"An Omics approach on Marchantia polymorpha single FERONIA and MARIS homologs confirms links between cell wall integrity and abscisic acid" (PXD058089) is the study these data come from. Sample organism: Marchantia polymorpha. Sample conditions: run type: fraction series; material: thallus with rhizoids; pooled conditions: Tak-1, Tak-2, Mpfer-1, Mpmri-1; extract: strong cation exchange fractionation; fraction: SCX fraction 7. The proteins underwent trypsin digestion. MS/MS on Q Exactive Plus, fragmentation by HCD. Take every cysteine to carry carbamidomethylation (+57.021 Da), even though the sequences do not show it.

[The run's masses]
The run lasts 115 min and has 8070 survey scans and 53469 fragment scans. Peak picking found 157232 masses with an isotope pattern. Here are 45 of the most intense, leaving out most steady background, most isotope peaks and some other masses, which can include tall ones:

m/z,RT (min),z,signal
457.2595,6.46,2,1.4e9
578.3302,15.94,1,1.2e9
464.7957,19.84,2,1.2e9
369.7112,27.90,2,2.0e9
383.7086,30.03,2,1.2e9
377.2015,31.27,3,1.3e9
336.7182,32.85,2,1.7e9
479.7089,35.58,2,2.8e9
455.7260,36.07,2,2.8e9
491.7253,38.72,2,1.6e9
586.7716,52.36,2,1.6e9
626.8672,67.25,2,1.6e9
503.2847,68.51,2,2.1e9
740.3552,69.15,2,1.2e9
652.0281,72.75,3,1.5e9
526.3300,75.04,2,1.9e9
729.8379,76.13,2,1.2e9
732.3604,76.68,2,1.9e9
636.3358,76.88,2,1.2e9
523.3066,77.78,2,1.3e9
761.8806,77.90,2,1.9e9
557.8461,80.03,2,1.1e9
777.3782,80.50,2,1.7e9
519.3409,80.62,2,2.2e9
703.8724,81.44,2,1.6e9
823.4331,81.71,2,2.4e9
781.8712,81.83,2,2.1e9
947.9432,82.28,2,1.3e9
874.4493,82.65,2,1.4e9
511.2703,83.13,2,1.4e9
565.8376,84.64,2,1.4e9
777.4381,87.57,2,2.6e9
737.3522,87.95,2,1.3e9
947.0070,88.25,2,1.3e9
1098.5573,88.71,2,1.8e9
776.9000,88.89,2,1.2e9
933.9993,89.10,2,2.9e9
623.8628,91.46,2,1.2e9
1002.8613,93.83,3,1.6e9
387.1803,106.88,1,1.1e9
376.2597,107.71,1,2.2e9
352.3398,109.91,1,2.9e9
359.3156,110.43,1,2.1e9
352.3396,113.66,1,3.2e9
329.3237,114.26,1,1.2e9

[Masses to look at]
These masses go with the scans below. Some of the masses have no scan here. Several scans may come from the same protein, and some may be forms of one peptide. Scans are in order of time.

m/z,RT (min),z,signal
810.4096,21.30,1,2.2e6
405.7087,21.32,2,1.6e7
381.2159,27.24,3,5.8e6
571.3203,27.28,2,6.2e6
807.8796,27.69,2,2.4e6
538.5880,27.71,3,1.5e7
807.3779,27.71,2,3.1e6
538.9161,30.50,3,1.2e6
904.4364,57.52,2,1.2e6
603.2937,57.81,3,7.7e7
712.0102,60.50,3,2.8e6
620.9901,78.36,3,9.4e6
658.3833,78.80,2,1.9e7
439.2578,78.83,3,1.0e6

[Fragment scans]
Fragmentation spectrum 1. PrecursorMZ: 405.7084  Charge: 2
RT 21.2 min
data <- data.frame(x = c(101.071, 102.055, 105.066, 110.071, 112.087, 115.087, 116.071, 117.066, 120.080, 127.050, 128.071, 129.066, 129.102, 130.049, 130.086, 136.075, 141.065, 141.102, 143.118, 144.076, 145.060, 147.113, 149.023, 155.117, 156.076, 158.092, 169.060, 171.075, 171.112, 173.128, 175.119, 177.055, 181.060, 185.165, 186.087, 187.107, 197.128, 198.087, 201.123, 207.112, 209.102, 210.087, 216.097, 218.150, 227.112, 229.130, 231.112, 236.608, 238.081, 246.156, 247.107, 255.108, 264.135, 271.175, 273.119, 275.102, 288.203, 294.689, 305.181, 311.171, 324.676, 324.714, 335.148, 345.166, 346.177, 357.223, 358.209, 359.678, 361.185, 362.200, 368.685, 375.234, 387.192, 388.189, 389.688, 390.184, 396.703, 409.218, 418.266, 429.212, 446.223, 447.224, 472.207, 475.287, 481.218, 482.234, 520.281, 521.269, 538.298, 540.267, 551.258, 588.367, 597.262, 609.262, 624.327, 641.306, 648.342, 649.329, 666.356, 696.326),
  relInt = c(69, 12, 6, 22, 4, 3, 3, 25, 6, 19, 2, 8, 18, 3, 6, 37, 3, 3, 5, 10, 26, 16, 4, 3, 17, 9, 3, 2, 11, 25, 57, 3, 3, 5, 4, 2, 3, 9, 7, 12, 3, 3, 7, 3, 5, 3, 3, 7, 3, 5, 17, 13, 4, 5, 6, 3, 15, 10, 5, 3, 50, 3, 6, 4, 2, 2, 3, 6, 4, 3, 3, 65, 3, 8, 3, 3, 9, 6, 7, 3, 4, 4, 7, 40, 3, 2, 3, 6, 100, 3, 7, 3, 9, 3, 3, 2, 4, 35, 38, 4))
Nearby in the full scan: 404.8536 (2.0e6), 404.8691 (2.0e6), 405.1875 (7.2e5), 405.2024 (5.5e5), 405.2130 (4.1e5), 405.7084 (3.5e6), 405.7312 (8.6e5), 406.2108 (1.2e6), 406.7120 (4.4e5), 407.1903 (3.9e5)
Proposed sequence: GSQYSIR (firm, 99%)
Protein: MOSC domain-containing protein (Mp_4g08920, A0AAF6B7X2)
Interpreted peaks:
175.119: y1
288.203: y2
375.234: y3
538.298: y4
666.356: y5
145.060: b2
273.119: b3
158.092: y1-NH3
271.175: y2-NH3
357.223: y3-H2O
358.209: y3-NH3
521.269: y4-NH3
648.342: y5-H2O
649.329: y5-NH3
324.676: y5-H2O++
368.685: y6-NH3++
127.050: b2-H2O
255.108: b3-H2O
117.066: a2
396.703: prec-H2O++
173.128: internal SI-CO
198.087: internal SQ-H2O
201.123: internal SI
216.097: internal SQ
101.071: imm. Q
112.087: imm. R-NH3
136.075: imm. Y

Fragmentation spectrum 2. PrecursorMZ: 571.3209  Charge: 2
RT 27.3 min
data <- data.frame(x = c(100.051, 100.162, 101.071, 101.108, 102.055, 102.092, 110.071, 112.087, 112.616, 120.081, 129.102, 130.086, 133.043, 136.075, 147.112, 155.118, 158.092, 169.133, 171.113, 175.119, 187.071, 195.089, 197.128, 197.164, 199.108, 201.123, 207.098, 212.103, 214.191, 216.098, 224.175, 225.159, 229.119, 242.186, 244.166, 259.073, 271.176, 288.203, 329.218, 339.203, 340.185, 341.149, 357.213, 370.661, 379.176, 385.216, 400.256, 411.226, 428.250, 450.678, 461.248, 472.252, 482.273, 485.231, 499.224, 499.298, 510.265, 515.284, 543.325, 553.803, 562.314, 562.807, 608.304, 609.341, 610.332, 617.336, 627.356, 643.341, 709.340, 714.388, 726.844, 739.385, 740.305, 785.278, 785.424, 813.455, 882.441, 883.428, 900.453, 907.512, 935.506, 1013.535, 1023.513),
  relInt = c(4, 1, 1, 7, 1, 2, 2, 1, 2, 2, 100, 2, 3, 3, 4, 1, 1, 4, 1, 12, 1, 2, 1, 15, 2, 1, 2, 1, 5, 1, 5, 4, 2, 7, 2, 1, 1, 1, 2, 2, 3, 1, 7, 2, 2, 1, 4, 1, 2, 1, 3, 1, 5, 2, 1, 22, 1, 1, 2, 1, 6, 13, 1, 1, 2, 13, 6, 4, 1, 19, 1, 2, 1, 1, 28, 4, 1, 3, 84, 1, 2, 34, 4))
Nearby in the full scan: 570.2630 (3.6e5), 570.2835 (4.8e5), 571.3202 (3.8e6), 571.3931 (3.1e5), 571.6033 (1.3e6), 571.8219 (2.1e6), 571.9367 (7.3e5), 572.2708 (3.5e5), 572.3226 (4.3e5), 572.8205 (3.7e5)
Proposed sequence: KIDASQPNLR (firm, 99%)
Protein: MOSC domain-containing protein (Mp_4g08920, A0AAF6B7X2)
Interpreted peaks:
175.119: y1
288.203: y2
499.298: y4
627.356: y5
714.388: y6
785.424: y7
900.453: y8
1013.535: y9
242.186: b2
357.213: b3
428.250: b4
515.284: b5
643.341: b6
158.092: y1-NH3
271.176: y2-NH3
385.216: y3-NH3
482.273: y4-NH3
610.332: y5-NH3
882.441: y8-H2O
883.428: y8-NH3
224.175: b2-H2O
225.159: b2-NH3
339.203: b3-H2O
340.185: b3-NH3
411.226: b4-NH3
101.108: a1
214.191: a2
329.218: a3
400.256: a4
562.314: prec-H2O++
562.807: prec-NH3++
187.071: internal DA
201.123: internal ID-CO
212.103: internal PN
216.098: internal SQ
229.119: internal ID
101.071: imm. Q
112.087: imm. R-NH3

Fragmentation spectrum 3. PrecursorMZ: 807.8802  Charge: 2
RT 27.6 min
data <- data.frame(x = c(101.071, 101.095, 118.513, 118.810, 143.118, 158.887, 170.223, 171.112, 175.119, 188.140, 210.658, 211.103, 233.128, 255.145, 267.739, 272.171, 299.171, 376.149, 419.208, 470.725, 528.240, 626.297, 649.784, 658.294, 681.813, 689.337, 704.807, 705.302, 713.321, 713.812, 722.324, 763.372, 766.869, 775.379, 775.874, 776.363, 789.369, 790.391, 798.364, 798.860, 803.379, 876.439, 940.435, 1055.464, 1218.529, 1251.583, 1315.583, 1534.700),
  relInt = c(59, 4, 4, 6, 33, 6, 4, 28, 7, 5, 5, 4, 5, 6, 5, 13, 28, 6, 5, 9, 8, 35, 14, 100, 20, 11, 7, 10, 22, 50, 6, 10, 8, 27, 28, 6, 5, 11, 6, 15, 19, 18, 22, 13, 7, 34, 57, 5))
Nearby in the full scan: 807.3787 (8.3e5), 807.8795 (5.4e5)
Proposed sequence: AVQPYDHNGNVM[Oxidation]PR selected as M+1 (firm, 99%)
Protein: MOSC domain-containing protein (Mp_4g08920, A0AAF6B7X2)
Interpreted peaks:
175.119: y1
272.171: y2
419.208: y3
689.337: y6
803.379: y7
940.435: y8
470.725: y8++
1055.464: y9
528.240: y9++
1218.529: y10
1315.583: y11
658.294: y11++
722.324: y12++
171.112: b2
299.171: b3
255.145: y2-NH3
876.439: y8-CH4SO
1251.583: y11-CH4SO
626.297: y11-CH4SO++
649.784: y11-NH3++
713.321: y12-H2O++
713.812: y12-NH3++
143.118: a2
775.379: prec-CH4SO++
798.364: prec-H2O++
798.860: prec-NH3++
376.149: internal PYD
101.071: imm. Q
775.874: prec-CH4SO++ isotope

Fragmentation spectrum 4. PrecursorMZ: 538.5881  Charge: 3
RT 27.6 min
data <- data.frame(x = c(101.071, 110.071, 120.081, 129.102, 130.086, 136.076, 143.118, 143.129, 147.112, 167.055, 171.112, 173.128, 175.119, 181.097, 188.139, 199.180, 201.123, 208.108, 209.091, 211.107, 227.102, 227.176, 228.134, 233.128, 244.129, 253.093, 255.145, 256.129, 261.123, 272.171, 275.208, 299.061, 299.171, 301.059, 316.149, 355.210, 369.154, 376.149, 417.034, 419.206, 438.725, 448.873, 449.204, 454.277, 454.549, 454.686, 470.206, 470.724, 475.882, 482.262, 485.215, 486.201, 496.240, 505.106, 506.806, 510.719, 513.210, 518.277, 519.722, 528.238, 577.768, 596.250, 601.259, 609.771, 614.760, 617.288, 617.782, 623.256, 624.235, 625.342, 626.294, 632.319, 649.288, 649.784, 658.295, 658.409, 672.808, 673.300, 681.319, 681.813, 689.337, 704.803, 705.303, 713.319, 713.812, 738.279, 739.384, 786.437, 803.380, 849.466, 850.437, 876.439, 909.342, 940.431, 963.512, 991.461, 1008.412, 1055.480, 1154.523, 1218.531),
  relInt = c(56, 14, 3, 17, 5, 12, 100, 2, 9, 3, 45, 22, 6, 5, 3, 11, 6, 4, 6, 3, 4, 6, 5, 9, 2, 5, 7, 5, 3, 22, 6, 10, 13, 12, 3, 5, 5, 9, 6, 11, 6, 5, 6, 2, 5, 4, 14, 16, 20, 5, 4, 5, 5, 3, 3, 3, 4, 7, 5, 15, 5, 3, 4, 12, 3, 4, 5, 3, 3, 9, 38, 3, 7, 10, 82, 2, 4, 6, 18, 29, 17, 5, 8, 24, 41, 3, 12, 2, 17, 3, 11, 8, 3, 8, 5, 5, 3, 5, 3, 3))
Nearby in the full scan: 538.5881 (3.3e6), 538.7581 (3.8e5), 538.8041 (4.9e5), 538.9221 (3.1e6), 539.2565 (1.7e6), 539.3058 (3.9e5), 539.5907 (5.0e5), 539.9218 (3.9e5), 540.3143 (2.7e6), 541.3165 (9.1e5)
Proposed sequence: AVQPYDHNGNVM[Oxidation]PR (firm, 99%)
Protein: MOSC domain-containing protein (Mp_4g08920, A0AAF6B7X2)
Interpreted peaks:
175.119: y1
272.171: y2
419.206: y3
518.277: y4
632.319: y5
689.337: y6
803.380: y7
470.724: y8++
528.238: y9++
1218.531: y10
609.771: y10++
658.295: y11++
171.112: b2
299.171: b3
255.145: y2-NH3
355.210: y3-CH4SO
454.277: y4-CH4SO
625.342: y6-CH4SO
739.384: y7-CH4SO
876.439: y8-CH4SO
438.725: y8-CH4SO++
496.240: y9-CH4SO++
519.722: y9-NH3++
577.768: y10-CH4SO++
601.259: y10-NH3++
626.294: y11-CH4SO++
649.288: y11-H2O++
649.784: y11-NH3++
713.319: y12-H2O++
713.812: y12-NH3++
143.118: a2
228.134: internal VQ
233.128: internal PY-CO
253.093: internal DH
261.123: internal PY
376.149: internal PYD
513.210: internal PYDH
101.071: imm. Q
110.071: imm. H
136.076: imm. Y

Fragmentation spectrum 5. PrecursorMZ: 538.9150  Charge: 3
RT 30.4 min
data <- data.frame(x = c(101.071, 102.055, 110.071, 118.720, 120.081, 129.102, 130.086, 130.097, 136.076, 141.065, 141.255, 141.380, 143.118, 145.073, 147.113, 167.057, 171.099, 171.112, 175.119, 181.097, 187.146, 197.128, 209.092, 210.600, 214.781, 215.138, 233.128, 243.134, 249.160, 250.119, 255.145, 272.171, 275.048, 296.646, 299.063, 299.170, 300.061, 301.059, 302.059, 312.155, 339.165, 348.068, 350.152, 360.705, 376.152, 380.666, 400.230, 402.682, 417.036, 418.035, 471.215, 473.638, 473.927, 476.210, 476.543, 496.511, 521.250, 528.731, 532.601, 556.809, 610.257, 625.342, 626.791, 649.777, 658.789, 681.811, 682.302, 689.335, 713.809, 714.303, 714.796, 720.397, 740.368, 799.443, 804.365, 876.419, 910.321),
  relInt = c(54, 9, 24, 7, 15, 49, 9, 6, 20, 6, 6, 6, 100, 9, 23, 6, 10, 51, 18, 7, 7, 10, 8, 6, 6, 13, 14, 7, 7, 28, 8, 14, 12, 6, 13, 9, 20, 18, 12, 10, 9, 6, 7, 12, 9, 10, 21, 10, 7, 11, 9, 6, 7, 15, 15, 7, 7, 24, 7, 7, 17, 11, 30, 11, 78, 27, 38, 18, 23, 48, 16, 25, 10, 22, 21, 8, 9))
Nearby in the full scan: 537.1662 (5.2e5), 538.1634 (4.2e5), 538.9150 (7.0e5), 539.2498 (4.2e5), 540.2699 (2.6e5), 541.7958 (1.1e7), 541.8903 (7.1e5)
Compared with scan 4, this peptide measures about 0.98 Da heavier. The peaks in common include that scan's b2, b3, y1, y2 and y6. Shifted by that mass, divided by the ion's charge: scan 4's y7 to 804.365, y8++ to 471.215, y9++ to 528.731, y10++ to 610.257, y11++ to 658.789.
Proposed sequence: AVQPYDHN[Deamidated]GNVM[Oxidation]PR (firm, 98%)
Protein: MOSC domain-containing protein (Mp_4g08920, A0AAF6B7X2)
Interpreted peaks:
175.119: y1
272.171: y2
689.335: y6
804.365: y7
402.682: y7++
471.215: y8++
528.731: y9++
610.257: y10++
658.789: y11++
171.112: b2
299.170: b3
255.145: y2-NH3
625.342: y6-CH4SO
740.368: y7-CH4SO
626.791: y11-CH4SO++
649.777: y11-H2O++
713.809: y12-H2O++
714.303: y12-NH3++
143.118: a2
376.152: internal PYD
101.071: imm. Q
110.071: imm. H
136.076: imm. Y

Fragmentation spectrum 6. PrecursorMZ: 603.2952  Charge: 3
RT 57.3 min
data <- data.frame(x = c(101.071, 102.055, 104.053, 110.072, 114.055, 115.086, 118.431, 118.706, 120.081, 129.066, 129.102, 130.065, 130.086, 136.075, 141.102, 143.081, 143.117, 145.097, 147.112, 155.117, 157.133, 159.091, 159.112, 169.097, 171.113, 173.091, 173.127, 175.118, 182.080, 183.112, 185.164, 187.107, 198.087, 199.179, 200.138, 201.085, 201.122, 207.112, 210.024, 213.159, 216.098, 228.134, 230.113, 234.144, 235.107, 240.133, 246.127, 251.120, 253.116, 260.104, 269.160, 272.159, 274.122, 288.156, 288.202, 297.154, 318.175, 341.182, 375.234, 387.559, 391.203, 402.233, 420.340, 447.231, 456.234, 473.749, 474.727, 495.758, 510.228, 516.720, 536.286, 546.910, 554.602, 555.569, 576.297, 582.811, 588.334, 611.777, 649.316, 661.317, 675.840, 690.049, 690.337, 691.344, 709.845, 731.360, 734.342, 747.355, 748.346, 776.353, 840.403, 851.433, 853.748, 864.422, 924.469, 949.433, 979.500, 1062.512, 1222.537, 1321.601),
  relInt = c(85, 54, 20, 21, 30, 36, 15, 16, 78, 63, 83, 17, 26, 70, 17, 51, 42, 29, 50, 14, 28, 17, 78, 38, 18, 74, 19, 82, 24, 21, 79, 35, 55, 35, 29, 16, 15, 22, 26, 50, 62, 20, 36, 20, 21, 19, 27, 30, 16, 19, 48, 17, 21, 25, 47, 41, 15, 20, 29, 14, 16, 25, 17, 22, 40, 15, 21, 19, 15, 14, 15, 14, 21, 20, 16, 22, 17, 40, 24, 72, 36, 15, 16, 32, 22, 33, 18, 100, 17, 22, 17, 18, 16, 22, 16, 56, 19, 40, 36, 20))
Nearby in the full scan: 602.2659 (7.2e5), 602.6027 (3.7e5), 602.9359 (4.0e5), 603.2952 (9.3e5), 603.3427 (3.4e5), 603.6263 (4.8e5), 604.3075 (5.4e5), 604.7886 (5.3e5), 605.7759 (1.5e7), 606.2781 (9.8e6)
Proposed sequence: GASVTAVCLSQDHTFSK (firm, 99%)
Protein: MOSC domain-containing protein (Mp_4g08920, A0AAF6B7X2)
Interpreted peaks:
147.112: y1
234.144: y2
734.342: y6
949.433: y8
1062.512: y9
1222.537: y10
611.777: y10++
1321.601: y11
661.317: y11++
747.355: y13++
840.403: y15++
129.066: b2
216.098: b3
129.102: y1-H2O
130.086: y1-NH3
198.087: b3-H2O
297.154: b4-H2O
101.071: a2
272.159: internal VTA
288.156: internal SVT
110.072: imm. H
120.081: imm. F

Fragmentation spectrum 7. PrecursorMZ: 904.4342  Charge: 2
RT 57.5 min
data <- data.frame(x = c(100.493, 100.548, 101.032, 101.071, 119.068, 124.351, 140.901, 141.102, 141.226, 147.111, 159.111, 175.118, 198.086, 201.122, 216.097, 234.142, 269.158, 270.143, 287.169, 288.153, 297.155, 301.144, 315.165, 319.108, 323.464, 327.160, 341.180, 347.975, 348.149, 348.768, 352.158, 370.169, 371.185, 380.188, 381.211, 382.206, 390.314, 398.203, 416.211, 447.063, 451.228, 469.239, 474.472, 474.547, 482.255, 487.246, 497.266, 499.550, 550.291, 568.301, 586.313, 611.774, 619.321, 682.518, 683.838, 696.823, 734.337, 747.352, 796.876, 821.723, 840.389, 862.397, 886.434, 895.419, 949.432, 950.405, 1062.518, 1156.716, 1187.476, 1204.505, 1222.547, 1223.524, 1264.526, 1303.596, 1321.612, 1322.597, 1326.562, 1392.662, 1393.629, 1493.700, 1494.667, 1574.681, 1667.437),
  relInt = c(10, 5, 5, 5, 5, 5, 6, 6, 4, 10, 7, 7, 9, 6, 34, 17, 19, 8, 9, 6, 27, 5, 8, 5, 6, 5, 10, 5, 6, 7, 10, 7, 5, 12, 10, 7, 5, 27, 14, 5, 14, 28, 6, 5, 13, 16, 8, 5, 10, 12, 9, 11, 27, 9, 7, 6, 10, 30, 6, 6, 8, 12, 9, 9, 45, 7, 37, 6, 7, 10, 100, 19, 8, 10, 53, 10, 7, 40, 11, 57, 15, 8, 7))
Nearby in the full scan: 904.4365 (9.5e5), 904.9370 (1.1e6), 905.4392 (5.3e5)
The same neutral mass as scan 6, at another charge and at about the same time. Shared peaks include scan 6's y6, y8, y9, y10, y10++, y11, y13++ and y15++.
Proposed sequence: GASVTAVCLSQDHTFSK (firm, 99%)
Protein: MOSC domain-containing protein (Mp_4g08920, A0AAF6B7X2)
Interpreted peaks:
147.111: y1
234.142: y2
381.211: y3
482.255: y4
619.321: y5
734.337: y6
862.397: y7
949.432: y8
1062.518: y9
1222.547: y10
611.774: y10++
1321.612: y11
1392.662: y12
696.823: y12++
1493.700: y13
747.352: y13++
796.876: y14++
840.389: y15++
216.097: b3
315.165: b4
416.211: b5
487.246: b6
586.313: b7
1303.596: y11-H2O
198.086: b3-H2O
297.155: b4-H2O
398.203: b5-H2O
469.239: b6-H2O
568.301: b7-H2O
101.071: a2
287.169: a4
895.419: prec-H2O++
201.122: internal VT
270.143: internal SVT-H2O
288.153: internal SVT

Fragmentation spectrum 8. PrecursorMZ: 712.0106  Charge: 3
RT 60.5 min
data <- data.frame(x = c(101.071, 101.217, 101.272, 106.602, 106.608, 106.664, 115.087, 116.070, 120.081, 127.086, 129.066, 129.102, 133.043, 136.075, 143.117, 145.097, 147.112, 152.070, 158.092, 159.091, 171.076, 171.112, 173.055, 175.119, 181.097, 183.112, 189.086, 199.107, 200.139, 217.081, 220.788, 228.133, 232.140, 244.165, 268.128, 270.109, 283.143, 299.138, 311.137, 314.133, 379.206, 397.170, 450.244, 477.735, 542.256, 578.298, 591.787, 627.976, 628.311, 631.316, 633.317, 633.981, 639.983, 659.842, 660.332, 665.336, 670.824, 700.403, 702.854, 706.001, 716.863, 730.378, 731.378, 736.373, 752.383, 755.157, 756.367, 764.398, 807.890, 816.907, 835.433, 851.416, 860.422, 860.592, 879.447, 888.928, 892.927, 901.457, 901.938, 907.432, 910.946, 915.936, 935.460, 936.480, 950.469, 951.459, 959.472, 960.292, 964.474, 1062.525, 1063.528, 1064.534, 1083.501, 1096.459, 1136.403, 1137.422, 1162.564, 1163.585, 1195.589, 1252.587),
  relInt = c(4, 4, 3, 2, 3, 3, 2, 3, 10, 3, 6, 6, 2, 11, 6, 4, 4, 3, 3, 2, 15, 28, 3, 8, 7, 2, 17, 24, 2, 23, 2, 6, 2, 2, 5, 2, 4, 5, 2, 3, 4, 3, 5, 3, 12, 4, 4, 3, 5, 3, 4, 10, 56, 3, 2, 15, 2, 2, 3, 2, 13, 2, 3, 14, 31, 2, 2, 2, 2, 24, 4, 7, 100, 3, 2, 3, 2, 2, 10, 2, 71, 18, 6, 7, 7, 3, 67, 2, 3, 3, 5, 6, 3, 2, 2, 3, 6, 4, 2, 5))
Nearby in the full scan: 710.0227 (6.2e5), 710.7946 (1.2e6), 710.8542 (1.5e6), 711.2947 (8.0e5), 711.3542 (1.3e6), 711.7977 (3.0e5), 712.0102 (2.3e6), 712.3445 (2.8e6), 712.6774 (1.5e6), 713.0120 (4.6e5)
Proposed sequence: TDPTSEANRPTEVASQAFGR (firm, 99%)
Protein: Rab3-GAP regulatory subunit N-terminal domain-containing protein (AXG93_3911s1740, A0A176W4F2)
Interpreted peaks:
175.119: y1
232.140: y2
379.206: y3
450.244: y4
578.298: y5
665.336: y6
736.373: y7
835.433: y8
964.474: y9
1162.564: y11
659.842: y12++
716.863: y13++
752.383: y14++
816.907: y15++
860.422: y16++
910.946: y17++
959.472: y18++
639.983: y18+++
217.081: b2
314.133: b3
158.092: y1-NH3
807.890: y15-H2O++
851.416: y16-H2O++
901.938: y17-H2O++
950.469: y18-H2O++
397.170: b4-H2O
189.086: a2
706.001: prec-H2O+++
181.097: internal PT-H2O
199.107: internal PT
101.071: imm. Q
120.081: imm. F
Likely interfering peptide: AVGMGAGFVGQEAAR (2+), giving b2 171.112, b3 228.133, y6 631.316, y7 730.378, y11 1062.525

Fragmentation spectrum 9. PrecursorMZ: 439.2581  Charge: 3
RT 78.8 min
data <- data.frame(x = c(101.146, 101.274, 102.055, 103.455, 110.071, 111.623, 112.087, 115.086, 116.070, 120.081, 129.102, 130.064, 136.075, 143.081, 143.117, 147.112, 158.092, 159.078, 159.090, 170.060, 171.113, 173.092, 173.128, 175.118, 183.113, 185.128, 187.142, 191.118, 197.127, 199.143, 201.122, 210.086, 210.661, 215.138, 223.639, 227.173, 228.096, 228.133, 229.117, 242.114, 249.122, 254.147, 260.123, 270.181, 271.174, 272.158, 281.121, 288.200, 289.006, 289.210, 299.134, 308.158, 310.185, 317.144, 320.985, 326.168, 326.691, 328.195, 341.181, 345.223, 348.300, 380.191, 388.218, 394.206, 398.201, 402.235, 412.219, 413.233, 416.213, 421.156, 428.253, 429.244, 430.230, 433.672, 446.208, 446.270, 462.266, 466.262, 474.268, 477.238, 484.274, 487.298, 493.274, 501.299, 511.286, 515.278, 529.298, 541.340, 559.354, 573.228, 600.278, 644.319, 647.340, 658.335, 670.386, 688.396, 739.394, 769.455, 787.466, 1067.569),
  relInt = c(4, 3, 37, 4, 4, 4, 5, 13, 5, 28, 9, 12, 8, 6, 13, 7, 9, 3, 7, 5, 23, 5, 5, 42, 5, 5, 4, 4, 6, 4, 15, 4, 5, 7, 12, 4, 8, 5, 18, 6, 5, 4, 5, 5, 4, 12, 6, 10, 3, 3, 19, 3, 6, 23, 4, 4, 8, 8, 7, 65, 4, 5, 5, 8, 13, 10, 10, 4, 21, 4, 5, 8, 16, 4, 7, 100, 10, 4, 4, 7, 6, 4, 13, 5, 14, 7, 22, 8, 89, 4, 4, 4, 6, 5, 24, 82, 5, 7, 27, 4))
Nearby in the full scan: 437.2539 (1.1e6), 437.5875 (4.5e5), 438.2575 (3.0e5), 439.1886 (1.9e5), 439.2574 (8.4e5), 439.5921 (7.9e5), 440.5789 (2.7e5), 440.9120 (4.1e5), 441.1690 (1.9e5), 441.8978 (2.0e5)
Proposed sequence: IGSTAVVELTGLR (firm, 98%)
Protein: MOSC domain-containing protein (Mp_4g08920, A0AAF6B7X2)
Interpreted peaks:
175.118: y1
288.200: y2
345.223: y3
446.270: y4
223.639: y4++
559.354: y5
688.396: y6
787.466: y7
171.113: b2
430.230: b5
529.298: b6
158.092: y1-NH3
271.174: y2-NH3
328.195: y3-NH3
429.244: y4-NH3
541.340: y5-H2O
670.386: y6-H2O
769.455: y7-H2O
341.181: b4-H2O
412.219: b5-H2O
511.286: b6-H2O
739.394: b8-H2O
143.117: a2
402.235: a5
501.299: a6
159.078: internal TG
173.092: internal TA
187.142: internal LT-CO
197.127: internal LT-H2O
199.143: internal VV
201.122: internal VE-CO
215.138: internal LT
229.117: internal VE
242.114: internal STA-H2O
254.147: internal TAV-H2O
260.123: internal STA
270.181: internal AVV
272.158: internal TAV
317.144: internal GSTA
102.055: imm. E
112.087: imm. R-NH3

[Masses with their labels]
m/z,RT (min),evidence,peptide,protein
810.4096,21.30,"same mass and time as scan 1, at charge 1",GSQYSIR,MOSC domain-containing protein (A0AAF6B7X2)
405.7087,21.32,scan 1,GSQYSIR,MOSC domain-containing protein (A0AAF6B7X2)
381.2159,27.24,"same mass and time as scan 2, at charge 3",KIDASQPNLR,MOSC domain-containing protein (A0AAF6B7X2)
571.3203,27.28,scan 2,KIDASQPNLR,MOSC domain-containing protein (A0AAF6B7X2)
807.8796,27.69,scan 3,AVQPYDHNGNVM[Oxidation]PR selected as M+1,MOSC domain-containing protein (A0AAF6B7X2)
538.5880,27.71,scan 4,AVQPYDHNGNVM[Oxidation]PR,MOSC domain-containing protein (A0AAF6B7X2)
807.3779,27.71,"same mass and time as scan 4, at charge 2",AVQPYDHNGNVM[Oxidation]PR,MOSC domain-containing protein (A0AAF6B7X2)
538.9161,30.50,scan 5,AVQPYDHN[Deamidated]GNVM[Oxidation]PR,MOSC domain-containing protein (A0AAF6B7X2)
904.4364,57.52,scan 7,GASVTAVCLSQDHTFSK,MOSC domain-containing protein (A0AAF6B7X2)
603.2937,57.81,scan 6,GASVTAVCLSQDHTFSK,MOSC domain-containing protein (A0AAF6B7X2)
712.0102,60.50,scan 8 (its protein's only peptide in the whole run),TDPTSEANRPTEVASQAFGR,Rab3-GAP regulatory subunit N-terminal domain-containing protein (A0A176W4F2) (rests on one peptide)
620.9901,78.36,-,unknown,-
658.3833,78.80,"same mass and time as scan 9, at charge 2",IGSTAVVELTGLR,MOSC domain-containing protein (A0AAF6B7X2)
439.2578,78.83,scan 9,IGSTAVVELTGLR,MOSC domain-containing protein (A0AAF6B7X2)

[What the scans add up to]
- Scans 1, 2, 3, 4, 5, 6, 7 and 9: 5 peptides of MOSC domain-containing protein (Mp_4g08920, A0AAF6B7X2). These scans cover residues 2-25, 49-58, 105-117 and 133-146 of its 180 residues.